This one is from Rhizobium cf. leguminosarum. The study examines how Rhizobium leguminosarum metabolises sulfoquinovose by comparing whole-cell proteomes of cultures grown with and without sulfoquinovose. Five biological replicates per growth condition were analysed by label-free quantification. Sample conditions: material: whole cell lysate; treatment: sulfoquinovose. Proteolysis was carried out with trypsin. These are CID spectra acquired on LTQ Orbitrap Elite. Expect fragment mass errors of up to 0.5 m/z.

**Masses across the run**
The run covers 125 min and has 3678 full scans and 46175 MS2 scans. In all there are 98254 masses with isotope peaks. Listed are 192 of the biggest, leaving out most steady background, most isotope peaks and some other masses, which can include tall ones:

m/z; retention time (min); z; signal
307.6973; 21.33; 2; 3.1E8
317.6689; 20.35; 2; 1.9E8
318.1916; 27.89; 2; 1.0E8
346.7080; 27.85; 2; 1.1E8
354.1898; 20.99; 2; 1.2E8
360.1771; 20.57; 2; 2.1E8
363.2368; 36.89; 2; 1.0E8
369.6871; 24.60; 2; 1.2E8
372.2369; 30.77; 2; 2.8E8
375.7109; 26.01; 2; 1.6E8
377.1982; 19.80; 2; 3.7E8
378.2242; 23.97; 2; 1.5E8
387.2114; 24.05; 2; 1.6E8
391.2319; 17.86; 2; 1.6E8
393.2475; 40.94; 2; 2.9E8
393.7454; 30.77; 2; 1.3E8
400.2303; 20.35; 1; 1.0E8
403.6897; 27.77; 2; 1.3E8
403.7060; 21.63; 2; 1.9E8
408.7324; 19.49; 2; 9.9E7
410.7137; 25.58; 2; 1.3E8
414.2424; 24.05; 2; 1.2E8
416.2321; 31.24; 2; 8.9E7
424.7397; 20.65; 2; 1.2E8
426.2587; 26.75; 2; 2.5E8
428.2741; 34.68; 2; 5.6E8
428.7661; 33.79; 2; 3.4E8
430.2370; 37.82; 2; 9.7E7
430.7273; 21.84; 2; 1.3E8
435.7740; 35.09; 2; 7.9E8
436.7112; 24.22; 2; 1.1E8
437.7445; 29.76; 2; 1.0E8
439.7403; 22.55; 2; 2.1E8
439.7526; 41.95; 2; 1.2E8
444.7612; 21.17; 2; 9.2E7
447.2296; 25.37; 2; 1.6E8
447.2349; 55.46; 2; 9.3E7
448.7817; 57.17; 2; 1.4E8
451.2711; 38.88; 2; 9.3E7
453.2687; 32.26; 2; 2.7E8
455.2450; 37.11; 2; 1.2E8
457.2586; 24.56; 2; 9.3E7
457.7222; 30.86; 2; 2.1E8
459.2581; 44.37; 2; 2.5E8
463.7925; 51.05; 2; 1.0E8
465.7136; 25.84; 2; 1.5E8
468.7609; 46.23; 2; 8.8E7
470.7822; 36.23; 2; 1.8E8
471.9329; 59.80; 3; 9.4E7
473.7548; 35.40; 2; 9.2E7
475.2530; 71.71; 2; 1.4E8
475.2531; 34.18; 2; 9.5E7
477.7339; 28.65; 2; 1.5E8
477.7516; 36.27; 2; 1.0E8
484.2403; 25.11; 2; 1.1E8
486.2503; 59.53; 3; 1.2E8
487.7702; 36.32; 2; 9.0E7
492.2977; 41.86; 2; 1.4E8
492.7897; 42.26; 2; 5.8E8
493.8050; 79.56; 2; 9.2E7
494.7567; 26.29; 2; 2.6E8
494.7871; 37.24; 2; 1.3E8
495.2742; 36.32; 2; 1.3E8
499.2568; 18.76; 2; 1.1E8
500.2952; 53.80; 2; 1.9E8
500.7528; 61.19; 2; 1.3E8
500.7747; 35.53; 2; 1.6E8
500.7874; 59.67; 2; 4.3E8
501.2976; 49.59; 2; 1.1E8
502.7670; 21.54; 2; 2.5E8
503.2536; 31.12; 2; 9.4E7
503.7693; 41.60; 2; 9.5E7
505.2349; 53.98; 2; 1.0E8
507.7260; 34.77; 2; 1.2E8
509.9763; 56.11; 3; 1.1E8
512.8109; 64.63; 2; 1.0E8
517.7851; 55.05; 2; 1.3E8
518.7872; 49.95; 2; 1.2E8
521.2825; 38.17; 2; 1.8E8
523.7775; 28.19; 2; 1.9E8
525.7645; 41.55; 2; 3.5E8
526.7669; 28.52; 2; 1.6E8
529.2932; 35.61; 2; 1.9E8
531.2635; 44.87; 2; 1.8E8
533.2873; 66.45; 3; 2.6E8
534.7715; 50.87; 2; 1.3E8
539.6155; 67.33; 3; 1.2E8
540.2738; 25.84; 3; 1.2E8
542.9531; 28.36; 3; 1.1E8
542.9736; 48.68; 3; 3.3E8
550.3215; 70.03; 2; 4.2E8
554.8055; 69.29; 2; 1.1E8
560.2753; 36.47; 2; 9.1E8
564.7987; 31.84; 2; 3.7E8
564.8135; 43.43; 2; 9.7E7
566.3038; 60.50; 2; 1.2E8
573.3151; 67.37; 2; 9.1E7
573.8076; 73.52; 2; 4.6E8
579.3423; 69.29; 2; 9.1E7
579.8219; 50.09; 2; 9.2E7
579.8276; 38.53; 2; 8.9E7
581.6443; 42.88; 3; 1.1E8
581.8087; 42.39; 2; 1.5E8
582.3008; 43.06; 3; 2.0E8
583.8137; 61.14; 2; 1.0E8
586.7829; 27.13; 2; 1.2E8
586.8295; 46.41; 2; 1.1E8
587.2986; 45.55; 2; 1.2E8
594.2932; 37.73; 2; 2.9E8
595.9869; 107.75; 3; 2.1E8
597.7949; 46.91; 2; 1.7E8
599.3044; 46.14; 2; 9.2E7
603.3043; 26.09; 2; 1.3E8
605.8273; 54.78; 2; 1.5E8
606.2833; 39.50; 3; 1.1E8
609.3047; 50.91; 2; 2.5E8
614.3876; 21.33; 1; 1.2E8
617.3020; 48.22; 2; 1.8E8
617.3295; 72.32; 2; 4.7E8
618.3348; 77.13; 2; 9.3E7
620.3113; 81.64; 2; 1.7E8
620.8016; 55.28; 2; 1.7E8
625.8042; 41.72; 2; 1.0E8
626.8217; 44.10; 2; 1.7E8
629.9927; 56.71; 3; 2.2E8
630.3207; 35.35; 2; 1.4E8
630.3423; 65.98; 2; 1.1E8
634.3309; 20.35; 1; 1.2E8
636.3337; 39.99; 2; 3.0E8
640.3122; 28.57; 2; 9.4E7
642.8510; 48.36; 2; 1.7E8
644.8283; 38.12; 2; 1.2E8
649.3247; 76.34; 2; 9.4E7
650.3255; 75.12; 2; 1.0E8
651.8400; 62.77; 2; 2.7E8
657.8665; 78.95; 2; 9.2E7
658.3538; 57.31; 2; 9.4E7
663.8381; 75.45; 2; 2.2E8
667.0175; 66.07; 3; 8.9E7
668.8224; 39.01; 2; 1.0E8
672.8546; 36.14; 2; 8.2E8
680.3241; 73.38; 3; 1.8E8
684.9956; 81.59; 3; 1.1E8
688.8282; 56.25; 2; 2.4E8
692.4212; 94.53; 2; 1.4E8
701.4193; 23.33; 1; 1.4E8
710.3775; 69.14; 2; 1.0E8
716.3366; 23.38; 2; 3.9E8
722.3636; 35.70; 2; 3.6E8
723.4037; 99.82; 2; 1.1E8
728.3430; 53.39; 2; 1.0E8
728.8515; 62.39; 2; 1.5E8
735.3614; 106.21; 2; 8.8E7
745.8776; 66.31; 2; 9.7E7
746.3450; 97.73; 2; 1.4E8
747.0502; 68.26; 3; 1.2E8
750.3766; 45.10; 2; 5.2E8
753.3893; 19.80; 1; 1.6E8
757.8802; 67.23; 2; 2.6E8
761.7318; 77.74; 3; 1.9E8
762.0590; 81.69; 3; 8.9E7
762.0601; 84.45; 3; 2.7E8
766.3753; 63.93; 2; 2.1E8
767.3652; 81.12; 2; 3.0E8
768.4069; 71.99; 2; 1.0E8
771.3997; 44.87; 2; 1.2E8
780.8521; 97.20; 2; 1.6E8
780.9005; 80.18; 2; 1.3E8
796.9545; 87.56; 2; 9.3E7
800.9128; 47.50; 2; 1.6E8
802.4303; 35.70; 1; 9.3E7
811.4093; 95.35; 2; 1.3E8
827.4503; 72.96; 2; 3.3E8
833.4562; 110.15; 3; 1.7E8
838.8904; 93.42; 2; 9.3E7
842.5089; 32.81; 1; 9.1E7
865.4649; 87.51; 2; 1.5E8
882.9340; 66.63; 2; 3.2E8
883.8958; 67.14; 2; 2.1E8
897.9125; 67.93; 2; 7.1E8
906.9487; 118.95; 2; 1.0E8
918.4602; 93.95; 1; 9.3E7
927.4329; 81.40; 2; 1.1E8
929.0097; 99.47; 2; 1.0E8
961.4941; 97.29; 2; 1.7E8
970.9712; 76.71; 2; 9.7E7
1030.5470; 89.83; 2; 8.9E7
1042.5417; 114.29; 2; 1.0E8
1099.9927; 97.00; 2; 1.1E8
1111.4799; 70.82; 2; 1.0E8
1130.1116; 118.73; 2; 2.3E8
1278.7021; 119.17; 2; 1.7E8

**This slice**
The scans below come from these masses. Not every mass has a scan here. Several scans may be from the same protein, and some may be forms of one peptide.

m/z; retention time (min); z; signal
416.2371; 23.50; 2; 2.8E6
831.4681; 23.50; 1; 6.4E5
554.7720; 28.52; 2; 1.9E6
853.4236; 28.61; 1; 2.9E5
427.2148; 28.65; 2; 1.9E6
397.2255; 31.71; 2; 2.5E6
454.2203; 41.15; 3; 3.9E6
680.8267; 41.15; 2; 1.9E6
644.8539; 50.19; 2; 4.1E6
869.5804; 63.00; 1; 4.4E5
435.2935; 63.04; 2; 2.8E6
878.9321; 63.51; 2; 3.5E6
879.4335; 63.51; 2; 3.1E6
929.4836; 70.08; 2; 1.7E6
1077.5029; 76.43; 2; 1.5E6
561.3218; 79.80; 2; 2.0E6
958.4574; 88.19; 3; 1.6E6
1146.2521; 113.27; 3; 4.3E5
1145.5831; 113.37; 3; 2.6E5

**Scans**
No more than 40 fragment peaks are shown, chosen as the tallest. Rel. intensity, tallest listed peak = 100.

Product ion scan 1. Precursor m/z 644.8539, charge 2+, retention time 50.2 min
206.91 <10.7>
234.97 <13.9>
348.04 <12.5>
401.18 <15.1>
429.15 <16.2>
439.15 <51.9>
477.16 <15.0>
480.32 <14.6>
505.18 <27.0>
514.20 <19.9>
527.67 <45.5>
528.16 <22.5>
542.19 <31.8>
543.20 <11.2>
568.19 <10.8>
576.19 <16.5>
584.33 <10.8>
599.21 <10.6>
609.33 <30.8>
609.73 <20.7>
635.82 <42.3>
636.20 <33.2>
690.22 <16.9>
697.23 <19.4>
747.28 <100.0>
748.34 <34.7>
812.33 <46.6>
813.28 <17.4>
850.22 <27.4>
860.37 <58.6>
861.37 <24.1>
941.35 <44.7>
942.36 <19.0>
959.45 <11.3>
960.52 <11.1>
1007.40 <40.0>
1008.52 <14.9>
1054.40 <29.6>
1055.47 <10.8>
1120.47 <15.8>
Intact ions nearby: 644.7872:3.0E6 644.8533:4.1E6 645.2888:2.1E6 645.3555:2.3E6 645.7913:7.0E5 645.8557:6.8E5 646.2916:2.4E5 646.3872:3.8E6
Putative peptide: APLFLGNAGTATR
Match confidence: almost certain
Annotated peaks: {"747.28": "y8", "860.37": "y9", "635.82": "parent-H2O^2+", "1007.40": "y10", "748.34": "y8 13C", "542.19": "b5", "609.33": "y12^2+", "505.18": "y5", "861.37": "y9 13C", "514.20": "a5", "690.22": "y7", "576.19": "y6", "429.15": "b4", "1120.47": "y11", "401.18": "a4", "1008.52": "y10 13C", "543.20": "b5 13C", "599.21": "b6"}

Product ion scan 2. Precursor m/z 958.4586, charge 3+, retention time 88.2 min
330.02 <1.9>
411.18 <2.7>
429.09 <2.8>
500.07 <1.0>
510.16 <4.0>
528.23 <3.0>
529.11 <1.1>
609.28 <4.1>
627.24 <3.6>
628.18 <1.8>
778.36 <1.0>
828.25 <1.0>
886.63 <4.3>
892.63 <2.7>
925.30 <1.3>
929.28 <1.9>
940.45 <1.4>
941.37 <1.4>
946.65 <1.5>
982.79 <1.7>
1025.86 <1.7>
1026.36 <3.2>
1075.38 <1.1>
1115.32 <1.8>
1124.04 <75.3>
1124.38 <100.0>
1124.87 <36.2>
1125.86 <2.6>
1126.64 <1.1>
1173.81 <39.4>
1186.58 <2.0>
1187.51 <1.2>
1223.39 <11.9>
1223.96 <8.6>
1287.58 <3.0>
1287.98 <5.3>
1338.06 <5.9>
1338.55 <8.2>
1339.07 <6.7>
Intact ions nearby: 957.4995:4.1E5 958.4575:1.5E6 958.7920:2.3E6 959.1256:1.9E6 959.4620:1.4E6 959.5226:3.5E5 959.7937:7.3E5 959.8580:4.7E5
Putative peptide: VVTEVVPVSDFWEAEPEHQDYLER
Match confidence: highly likely
Annotated peaks: {"1124.38": "y18^2+", "1173.81": "y19^2+", "1223.39": "y20^2+", "1338.55": "y22^2+", "1287.98": "y21^2+", "609.28": "b6-H2O", "510.16": "b5-H2O", "627.24": "b6", "528.23": "b5", "429.09": "b4", "411.18": "b4-H2O", "1186.58": "y9", "628.18": "b6 13C", "1187.51": "y9 13C", "529.11": "b5 13C"}

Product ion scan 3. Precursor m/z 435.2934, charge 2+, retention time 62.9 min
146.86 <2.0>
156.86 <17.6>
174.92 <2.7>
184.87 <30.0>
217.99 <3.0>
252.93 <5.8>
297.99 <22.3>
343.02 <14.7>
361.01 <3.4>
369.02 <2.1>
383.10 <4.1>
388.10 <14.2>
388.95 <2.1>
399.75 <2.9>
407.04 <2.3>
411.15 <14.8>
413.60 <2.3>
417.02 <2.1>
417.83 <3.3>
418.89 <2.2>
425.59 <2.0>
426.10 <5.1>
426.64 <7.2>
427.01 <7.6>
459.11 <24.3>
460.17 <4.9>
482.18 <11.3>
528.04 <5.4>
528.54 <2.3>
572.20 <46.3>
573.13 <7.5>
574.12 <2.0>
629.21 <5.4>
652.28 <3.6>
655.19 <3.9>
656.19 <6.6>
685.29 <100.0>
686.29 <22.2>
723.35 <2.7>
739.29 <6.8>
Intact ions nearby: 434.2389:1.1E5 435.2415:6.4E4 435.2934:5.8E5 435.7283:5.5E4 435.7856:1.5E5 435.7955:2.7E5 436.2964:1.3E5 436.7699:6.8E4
Putative peptide: ALLLAGLAK
Match confidence: almost certain
Annotated peaks: {"685.29": "y7", "572.20": "y6", "184.87": "b2", "459.11": "y5", "297.99": "b3", "686.29": "y7 13C", "156.86": "a2", "411.15": "b4", "343.02": "y7^2+", "388.10": "y4", "482.18": "b5", "573.13": "y6 13C", "426.10": "parent-H2O^2+", "460.17": "y5 13C", "652.28": "b7", "217.99": "y2", "399.75": "y8^2+", "723.35": "b8", "388.95": "y4 13C", "146.86": "y1"}

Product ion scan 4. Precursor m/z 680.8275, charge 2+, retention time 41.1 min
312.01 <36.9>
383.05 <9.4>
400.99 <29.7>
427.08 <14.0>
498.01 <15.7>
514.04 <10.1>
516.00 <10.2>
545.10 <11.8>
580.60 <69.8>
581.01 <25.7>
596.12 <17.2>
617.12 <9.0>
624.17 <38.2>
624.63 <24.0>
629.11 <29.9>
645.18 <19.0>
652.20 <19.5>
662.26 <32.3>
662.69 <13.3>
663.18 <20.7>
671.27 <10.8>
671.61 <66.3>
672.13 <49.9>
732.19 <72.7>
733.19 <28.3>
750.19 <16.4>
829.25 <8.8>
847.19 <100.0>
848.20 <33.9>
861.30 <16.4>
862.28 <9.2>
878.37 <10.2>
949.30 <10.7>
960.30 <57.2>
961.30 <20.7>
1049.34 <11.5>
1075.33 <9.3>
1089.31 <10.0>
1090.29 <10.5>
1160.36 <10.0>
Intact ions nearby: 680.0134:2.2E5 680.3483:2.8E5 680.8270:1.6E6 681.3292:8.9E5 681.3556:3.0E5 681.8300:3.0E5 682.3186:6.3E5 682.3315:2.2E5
Putative peptide: LSAEIDSFADHR
Match confidence: almost certain
Annotated peaks: {"847.19": "y7", "732.19": "y6", "580.60": "y10^2+", "671.61": "parent-H2O^2+", "960.30": "y8", "624.17": "y11^2+", "312.01": "y2", "848.20": "y7 13C", "629.11": "b6", "400.99": "b4", "733.19": "y6 13C", "961.30": "y8 13C", "645.18": "y5", "498.01": "y4", "427.08": "y3", "545.10": "y9^2+", "1049.34": "b10", "514.04": "b5", "1089.31": "y9", "1160.36": "y10", "383.05": "b4-H2O", "829.25": "y7-H2O"}

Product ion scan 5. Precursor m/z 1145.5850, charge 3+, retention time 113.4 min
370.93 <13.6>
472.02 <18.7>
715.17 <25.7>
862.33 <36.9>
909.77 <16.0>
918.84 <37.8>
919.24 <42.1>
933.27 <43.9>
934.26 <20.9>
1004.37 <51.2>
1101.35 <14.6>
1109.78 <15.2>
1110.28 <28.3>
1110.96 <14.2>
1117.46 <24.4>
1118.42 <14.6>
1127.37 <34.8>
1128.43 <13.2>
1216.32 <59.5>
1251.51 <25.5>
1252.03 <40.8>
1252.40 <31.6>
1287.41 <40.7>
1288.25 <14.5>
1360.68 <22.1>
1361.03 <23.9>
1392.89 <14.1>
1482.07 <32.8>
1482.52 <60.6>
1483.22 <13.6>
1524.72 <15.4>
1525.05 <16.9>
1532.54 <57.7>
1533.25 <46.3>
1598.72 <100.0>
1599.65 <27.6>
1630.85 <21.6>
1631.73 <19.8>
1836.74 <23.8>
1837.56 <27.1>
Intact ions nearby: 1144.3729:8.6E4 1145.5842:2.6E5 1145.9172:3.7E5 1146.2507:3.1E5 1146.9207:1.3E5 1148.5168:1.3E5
Putative peptide: FPHLPAEIDGSQMQDAVPTLAVLAAFNETPVR
Match confidence: about even
Other contenders: FPHLPAEIDGSQMQDAVPTIAVLAAFNETPVR (less likely)
Leucine and isoleucine cannot be told apart here.
Annotated peaks for the first candidate: {"1598.72": "y15", "1482.52": "b28^2+", "1216.32": "b23^2+ or y11", "1532.54": "b29^2+", "1004.37": "y9", "933.27": "y8", "919.24": "b17^2+", "1252.03": "b24^2+", "1287.41": "y12 or b25^2+", "862.33": "y7", "1110.28": "b21^2+", "1599.65": "y15 13C", "1837.56": "b17 13C", "715.17": "y6", "1117.46": "y10", "1361.03": "b26^2+", "1836.74": "b17", "1630.85": "b31^2+", "934.26": "y8 13C", "472.02": "y4", "909.77": "b17-H2O^2+", "1101.35": "b21-NH3^2+ or b21-H2O^2+", "1118.42": "y10 13C", "370.93": "y3"}

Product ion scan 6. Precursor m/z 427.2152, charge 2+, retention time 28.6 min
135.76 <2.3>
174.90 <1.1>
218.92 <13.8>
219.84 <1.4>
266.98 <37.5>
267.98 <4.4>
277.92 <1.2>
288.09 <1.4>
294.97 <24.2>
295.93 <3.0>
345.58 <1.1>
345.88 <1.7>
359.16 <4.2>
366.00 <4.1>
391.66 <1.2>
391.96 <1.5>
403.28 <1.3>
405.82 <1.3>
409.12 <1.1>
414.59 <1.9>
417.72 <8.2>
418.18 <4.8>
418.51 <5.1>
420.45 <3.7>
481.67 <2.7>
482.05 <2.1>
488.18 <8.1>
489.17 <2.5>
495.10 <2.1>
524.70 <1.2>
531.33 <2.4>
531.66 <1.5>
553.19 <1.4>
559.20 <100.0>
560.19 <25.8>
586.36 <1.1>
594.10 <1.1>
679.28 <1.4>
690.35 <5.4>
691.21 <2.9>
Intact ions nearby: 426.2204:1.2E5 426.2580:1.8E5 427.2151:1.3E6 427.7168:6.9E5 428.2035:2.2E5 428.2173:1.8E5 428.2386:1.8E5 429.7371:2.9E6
Putative peptide: YMAEALR
Match confidence: almost certain
Annotated peaks: {"559.20": "y5", "266.98": "a2", "560.19": "y5 13C", "294.97": "b2", "488.18": "y4", "690.35": "y6", "418.18": "parent-H2O^2+", "359.16": "y3", "366.00": "b3", "691.21": "y6 13C", "489.17": "y4 13C", "495.10": "b4"}

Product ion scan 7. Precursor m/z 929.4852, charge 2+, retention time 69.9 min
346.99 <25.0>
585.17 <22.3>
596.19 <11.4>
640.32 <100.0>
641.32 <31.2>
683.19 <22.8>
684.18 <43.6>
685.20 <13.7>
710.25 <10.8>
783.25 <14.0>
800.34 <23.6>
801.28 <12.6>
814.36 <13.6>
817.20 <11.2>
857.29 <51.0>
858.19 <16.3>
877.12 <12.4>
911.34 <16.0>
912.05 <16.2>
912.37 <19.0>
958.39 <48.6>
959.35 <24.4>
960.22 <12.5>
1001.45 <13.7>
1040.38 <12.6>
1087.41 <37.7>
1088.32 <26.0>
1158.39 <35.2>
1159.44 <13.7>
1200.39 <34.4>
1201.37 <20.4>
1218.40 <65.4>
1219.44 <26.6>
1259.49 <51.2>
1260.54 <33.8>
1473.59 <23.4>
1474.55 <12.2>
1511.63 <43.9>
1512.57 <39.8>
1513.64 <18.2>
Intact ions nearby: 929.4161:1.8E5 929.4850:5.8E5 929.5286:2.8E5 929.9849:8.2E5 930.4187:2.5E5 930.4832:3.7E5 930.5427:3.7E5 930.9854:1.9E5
Putative peptide: TLGIDVTAETGC(cam)PPVTVK
Match confidence: almost certain
Annotated peaks: {"640.32": "y6", "1218.40": "b12", "1259.49": "y12", "857.29": "y8", "958.39": "y9", "1511.63": "b15", "1512.57": "b15 13C", "1087.41": "y10", "1158.39": "y11", "1200.39": "b12-H2O", "1260.54": "y12 13C", "641.32": "y6 13C", "1219.44": "b12 13C", "1088.32": "y10 13C", "346.99": "y3", "959.35": "y9 13C", "800.34": "y7", "1473.59": "y14", "1201.37": "b12-H2O 13C", "858.19": "y8 13C", "783.25": "y7-NH3", "1159.44": "y11 13C", "1001.45": "b10", "1040.38": "b11-H2O", "801.28": "y7 13C", "1474.55": "y14 13C"}

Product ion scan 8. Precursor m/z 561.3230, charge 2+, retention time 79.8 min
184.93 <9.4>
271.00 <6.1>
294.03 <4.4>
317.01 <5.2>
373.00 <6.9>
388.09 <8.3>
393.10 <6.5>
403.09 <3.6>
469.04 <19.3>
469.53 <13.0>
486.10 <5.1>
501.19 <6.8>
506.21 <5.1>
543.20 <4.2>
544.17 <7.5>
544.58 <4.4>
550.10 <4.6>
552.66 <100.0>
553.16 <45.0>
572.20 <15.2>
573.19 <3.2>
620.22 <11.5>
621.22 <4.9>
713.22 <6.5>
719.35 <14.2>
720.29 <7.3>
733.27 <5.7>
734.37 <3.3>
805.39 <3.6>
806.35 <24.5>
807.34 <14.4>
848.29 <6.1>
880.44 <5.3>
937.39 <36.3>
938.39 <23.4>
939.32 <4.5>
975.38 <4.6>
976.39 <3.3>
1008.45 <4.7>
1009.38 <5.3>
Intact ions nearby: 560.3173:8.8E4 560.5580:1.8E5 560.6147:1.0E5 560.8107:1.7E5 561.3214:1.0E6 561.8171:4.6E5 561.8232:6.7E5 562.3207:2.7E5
Putative peptide: IAMSFALAGLK
Match confidence: almost certain
Annotated peaks: {"552.66": "parent-H2O^2+", "553.16": "parent-NH3^2+", "937.39": "y9", "806.35": "y8", "938.39": "y9 13C", "469.04": "y9^2+", "572.20": "y6", "807.34": "y8 13C", "719.35": "y7", "184.93": "b2", "388.09": "y4", "720.29": "y7 13C", "501.19": "y5", "317.01": "y3", "1008.45": "y10", "975.38": "b10", "550.10": "b5", "805.39": "b8", "403.09": "b4", "976.39": "b10 13C", "573.19": "y6 13C"}

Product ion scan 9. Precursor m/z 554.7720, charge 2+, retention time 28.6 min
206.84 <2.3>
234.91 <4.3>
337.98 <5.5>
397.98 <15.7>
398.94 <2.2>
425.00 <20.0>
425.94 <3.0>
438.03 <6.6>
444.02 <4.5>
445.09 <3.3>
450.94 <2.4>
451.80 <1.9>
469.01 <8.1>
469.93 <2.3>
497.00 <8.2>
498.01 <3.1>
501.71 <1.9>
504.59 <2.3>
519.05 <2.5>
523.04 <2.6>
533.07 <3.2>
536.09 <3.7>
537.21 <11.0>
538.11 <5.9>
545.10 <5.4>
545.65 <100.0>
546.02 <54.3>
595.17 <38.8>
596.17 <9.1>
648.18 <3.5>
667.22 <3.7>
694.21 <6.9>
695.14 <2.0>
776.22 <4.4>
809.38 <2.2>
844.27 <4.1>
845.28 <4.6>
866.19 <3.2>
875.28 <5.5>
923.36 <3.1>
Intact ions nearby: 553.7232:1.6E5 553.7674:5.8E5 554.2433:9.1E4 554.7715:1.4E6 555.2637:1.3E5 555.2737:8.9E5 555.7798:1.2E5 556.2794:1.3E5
Putative peptide: QGNDVGLSYR
Match confidence: almost certain
Annotated peaks: {"545.65": "parent-H2O^2+", "595.17": "y5", "425.00": "y3", "397.98": "b4-NH3", "596.17": "y5 13C", "497.00": "b5-NH3", "694.21": "y6", "538.11": "y4", "337.98": "y2", "667.22": "b7-NH3", "498.01": "b5-NH3 13C", "923.36": "y8", "425.94": "y3 13C", "809.38": "y7", "398.94": "b4-NH3 13C", "695.14": "y6 13C"}

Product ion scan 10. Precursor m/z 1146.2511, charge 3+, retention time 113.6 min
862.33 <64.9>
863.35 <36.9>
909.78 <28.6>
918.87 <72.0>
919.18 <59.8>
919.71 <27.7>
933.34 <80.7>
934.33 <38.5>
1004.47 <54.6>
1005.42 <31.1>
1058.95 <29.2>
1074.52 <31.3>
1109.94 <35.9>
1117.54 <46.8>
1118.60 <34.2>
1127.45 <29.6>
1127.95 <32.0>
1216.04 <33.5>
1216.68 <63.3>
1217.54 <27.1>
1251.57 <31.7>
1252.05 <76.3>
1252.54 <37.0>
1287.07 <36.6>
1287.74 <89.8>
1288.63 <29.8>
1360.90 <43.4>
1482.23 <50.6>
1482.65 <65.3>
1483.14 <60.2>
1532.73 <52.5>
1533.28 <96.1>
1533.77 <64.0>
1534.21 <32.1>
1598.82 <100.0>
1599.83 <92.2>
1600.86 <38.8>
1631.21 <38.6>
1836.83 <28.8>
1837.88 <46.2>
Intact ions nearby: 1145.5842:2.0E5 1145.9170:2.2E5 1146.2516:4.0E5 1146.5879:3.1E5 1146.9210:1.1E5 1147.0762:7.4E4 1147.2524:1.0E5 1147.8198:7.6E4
Putative peptide: FPHLPAEIDGSQMQDAVPTLAVLAAFNETPVR at M+2
Match confidence: more likely than not
Other contenders: FPHLPAEIDGSQMQDAVPTIAVLAAFNETPVR at M+2 (less likely)
Leucine and isoleucine cannot be told apart here.
Annotated peaks for the first candidate: {"1598.82": "y15", "1599.83": "y15 13C", "1287.74": "y12", "933.34": "y8", "1252.05": "b24^2+", "918.87": "b17^2+", "1482.65": "b28^2+", "862.33": "y7", "1216.68": "y11", "1004.47": "y9", "1532.73": "b29^2+", "1117.54": "y10", "1360.90": "b26^2+", "1631.21": "b31^2+", "934.33": "y8 13C", "863.35": "y7 13C", "1287.07": "b25^2+", "1109.94": "b21^2+", "1118.60": "y10 13C", "1216.04": "b23^2+", "1074.52": "b20^2+", "1005.42": "y9 13C", "1288.63": "y12 13C", "1127.45": "y21-H2O^2+ or y21-NH3^2+", "1836.83": "b17", "909.78": "b17-H2O^2+", "1217.54": "y11 13C"}

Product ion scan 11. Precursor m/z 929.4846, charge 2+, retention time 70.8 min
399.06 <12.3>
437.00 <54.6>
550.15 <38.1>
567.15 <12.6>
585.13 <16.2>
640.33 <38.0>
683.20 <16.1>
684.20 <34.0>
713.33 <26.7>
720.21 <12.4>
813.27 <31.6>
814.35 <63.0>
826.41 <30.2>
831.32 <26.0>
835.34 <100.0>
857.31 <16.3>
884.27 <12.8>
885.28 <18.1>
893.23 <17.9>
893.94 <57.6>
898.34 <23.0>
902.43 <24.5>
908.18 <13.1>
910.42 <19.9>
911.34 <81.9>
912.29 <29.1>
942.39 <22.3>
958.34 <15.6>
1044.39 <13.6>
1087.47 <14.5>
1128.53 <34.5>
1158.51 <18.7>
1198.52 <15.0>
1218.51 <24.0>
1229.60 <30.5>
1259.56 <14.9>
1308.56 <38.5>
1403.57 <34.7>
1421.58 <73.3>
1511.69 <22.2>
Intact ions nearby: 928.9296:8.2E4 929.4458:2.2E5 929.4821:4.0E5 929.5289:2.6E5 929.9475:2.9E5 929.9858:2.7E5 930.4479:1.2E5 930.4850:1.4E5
The same precursor as scan 7. Shared peaks include that scan's b12, b15, y6, y8, y9, y10, y11 and y12.
Putative peptide: TLGIDVTAETGC(cam)PPVTVK
Match confidence: highly likely
Annotated peaks: {"640.33": "y6", "1218.51": "b12", "1511.69": "b15", "1158.51": "y11", "857.31": "y8", "958.34": "y9", "1259.56": "y12", "1087.47": "y10"}

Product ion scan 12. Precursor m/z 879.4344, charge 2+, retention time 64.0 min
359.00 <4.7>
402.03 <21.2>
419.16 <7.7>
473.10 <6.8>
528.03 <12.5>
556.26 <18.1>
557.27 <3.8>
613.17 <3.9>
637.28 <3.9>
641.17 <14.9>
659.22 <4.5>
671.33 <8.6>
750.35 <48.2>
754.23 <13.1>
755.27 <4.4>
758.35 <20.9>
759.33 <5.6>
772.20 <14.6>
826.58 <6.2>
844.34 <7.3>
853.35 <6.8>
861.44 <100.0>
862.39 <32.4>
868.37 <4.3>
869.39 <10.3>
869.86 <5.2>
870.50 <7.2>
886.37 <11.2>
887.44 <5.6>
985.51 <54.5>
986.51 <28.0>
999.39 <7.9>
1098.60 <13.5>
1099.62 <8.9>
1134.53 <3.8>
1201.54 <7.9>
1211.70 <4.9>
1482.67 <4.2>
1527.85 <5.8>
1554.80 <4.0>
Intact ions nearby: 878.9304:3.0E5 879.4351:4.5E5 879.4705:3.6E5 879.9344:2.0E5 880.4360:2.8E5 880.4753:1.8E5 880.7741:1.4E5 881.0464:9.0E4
Putative peptide: EEGDDLIVQSDPALAGK at M+1
Match confidence: almost certain
Annotated peaks: {"985.51": "y10", "750.35": "y15^2+", "986.51": "y10 13C", "758.35": "y8", "556.26": "y6", "641.17": "b6-H2O", "772.20": "b7", "1098.60": "y11", "754.23": "b7-H2O", "528.03": "b5-H2O", "886.37": "y9", "869.39": "y9-NH3", "1099.62": "y11 13C", "671.33": "y7", "1201.54": "b11", "999.39": "b9", "853.35": "b8-H2O", "887.44": "y9 13C", "759.33": "y8 13C", "869.86": "parent-H2O^2+", "1211.70": "y12", "659.22": "b6", "868.37": "y9-H2O", "1482.67": "b14", "557.27": "y6 13C"}

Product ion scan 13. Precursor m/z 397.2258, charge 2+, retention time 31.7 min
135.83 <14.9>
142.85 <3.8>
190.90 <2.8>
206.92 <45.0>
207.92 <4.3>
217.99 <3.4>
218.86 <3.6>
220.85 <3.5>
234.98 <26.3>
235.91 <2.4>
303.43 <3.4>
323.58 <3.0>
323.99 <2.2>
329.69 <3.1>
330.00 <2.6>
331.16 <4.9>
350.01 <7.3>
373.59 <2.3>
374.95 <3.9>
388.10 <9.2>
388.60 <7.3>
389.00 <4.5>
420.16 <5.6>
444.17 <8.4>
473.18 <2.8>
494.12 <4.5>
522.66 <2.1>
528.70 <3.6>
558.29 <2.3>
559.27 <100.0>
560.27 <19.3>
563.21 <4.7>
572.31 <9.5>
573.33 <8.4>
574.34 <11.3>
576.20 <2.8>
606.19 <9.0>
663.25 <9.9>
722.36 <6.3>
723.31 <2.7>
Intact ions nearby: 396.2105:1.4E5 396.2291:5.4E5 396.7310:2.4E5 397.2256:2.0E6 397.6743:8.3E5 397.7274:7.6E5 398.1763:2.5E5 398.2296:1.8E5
Putative peptide: AYDIIAK
Match confidence: more likely than not
Other contenders: AYDILAK (less likely)
Leucine and isoleucine cannot be told apart here.
Annotated peaks for the first candidate: {"559.27": "y5", "206.92": "a2", "234.98": "b2", "560.27": "y5 13C", "135.83": "imm. Y", "388.10": "parent-H2O^2+", "444.17": "y4", "350.01": "b3", "722.36": "y6", "331.16": "y3", "576.20": "b5", "723.31": "y6 13C", "558.29": "b5-H2O"}

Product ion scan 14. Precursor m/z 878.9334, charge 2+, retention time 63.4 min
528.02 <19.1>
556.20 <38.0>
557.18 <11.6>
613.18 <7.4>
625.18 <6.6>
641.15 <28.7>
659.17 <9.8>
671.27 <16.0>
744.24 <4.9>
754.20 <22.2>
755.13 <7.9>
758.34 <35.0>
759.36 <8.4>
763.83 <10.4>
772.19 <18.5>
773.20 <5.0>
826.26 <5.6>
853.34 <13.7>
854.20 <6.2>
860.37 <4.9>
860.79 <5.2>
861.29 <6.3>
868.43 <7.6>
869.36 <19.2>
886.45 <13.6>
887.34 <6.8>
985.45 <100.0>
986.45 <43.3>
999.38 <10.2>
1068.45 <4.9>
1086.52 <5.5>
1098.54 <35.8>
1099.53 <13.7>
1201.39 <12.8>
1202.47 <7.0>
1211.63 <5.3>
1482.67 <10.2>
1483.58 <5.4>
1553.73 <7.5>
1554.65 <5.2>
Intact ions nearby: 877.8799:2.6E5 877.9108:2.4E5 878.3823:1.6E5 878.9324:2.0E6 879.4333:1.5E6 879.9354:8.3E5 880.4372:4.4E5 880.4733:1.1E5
Putative peptide: EEGDDLIVQSDPALAGK
Match confidence: almost certain
Annotated peaks: {"985.45": "y10", "986.45": "y10 13C", "556.20": "y6", "1098.54": "y11", "758.34": "y8", "641.15": "b6-H2O", "754.20": "b7-H2O", "869.36": "y9-NH3", "528.02": "b5-H2O", "772.19": "b7", "671.27": "y7", "853.34": "b8-H2O", "1099.53": "y11 13C", "886.45": "y9", "1201.39": "b11", "557.18": "y6 13C", "999.38": "b9", "1482.67": "b14", "659.17": "b6", "759.36": "y8 13C", "755.13": "b7-H2O 13C", "868.43": "y9-H2O", "1553.73": "b15", "1202.47": "b11 13C", "887.34": "y9 13C", "854.20": "b8-H2O 13C", "1086.52": "b10", "1483.58": "b14 13C", "1211.63": "y12", "1554.65": "b15 13C", "773.20": "b7 13C", "1068.45": "b10-H2O", "744.24": "a7"}

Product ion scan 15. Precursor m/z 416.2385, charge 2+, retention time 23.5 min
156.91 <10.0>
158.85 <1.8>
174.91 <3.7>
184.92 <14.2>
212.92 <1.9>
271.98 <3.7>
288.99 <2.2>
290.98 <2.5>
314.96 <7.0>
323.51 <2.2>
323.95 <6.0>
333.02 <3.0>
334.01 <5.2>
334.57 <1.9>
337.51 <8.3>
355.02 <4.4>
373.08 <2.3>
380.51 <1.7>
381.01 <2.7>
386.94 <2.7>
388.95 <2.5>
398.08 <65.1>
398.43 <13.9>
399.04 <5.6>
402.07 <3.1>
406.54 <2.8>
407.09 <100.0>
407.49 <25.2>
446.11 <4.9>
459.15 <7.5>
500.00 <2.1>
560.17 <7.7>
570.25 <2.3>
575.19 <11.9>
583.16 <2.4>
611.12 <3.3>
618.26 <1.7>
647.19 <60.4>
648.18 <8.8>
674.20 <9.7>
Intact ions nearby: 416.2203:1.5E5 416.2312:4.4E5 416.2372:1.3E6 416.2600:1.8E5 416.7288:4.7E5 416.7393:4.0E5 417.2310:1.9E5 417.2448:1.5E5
Putative peptide: ALSTGLNR
Match confidence: highly likely
Annotated peaks: {"407.09": "parent-H2O^2+", "647.19": "y6", "184.92": "b2", "156.91": "y1-H2O or a2", "648.18": "y6 13C", "560.17": "y5", "459.15": "y4", "355.02": "b4-H2O", "174.91": "y1", "402.07": "y3", "373.08": "b4", "288.99": "y2"}

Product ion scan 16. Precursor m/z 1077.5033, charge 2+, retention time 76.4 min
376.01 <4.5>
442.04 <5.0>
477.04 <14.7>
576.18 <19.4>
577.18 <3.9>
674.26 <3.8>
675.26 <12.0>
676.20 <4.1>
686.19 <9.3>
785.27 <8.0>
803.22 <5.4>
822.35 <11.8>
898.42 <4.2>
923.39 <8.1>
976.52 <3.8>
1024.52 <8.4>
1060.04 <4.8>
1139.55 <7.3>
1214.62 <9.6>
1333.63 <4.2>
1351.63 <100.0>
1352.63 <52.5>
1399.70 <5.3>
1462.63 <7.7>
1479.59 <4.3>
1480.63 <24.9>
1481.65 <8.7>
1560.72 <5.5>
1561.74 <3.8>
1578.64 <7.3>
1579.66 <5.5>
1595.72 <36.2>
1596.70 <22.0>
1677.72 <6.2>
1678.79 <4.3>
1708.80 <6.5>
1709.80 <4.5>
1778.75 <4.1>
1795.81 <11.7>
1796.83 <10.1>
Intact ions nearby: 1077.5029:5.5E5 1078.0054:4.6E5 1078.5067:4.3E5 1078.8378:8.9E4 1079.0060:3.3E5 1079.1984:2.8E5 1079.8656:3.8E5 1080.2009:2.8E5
Putative peptide: AMGVSIDEPDDTTFVVTGSGR
Match confidence: highly likely
Annotated peaks: {"1351.63": "y13", "1352.63": "y13 13C", "1595.72": "y15", "1480.63": "y14", "1596.70": "y15 13C", "576.18": "y6", "477.04": "y5", "675.26": "y7", "822.35": "y8", "1795.81": "y17", "1796.83": "y17 13C", "1481.65": "y14 13C", "1024.52": "y10", "923.39": "y9", "785.27": "b8-H2O", "1462.63": "y14-H2O", "1139.55": "y11", "1708.80": "y16", "1677.72": "b16", "1560.72": "b15-H2O", "803.22": "b8", "1709.80": "y16 13C", "376.01": "y4", "1479.59": "b14", "1678.79": "b16 13C", "898.42": "y17^2+", "1333.63": "y13-H2O", "577.18": "y6 13C", "976.52": "y19^2+", "1561.74": "b15-H2O 13C", "674.26": "b7"}

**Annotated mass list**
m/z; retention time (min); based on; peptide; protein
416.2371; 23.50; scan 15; ALSTGLNR; aroA
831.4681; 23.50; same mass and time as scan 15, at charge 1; ALSTGLNR; aroA
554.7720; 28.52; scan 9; QGNDVGLSYR; msrA
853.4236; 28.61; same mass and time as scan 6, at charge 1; YMAEALR; aroA
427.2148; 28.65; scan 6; YMAEALR; aroA
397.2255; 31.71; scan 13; AYDIIAK (I or L uncertain); aroA
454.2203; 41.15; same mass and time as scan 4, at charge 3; LSAEIDSFADHR; aroA
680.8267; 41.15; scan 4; LSAEIDSFADHR; aroA
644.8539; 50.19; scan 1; APLFLGNAGTATR; aroA
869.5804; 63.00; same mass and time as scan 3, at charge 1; ALLLAGLAK; aroA
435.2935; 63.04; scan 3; ALLLAGLAK; aroA
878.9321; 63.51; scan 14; EEGDDLIVQSDPALAGK; aroA
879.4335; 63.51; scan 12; EEGDDLIVQSDPALAGK at M+1; aroA
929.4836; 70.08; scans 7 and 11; TLGIDVTAETGC(cam)PPVTVK; aroA
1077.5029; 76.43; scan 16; AMGVSIDEPDDTTFVVTGSGR; a variant or close relative of aroA
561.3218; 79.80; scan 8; IAMSFALAGLK; aroA
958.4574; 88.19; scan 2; VVTEVVPVSDFWEAEPEHQDYLER; msrA
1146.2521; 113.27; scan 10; FPHLPAEIDGSQMQDAVPTLAVLAAFNETPVR at M+2 (I or L uncertain); aroA
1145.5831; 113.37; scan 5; FPHLPAEIDGSQMQDAVPTLAVLAAFNETPVR (I or L uncertain); aroA

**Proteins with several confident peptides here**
- Scans 1, 3, 4, 5, 6, 7, 8, 10, 11, 12, 13, 14, 15 and 16: 11 peptides of 3-phosphoshikimate 1-carboxyvinyltransferase (aroA, A0A6P0B8S1, Rhizobium leguminosarum) or of its close relatives.
- Scans 2 and 9: 2 peptides of Peptide methionine sulfoxide reductase MsrA (msrA, A0A179BPV2, Rhizobium leguminosarum). These scans cover residues 83-92 and 123-146 of its 169 residues.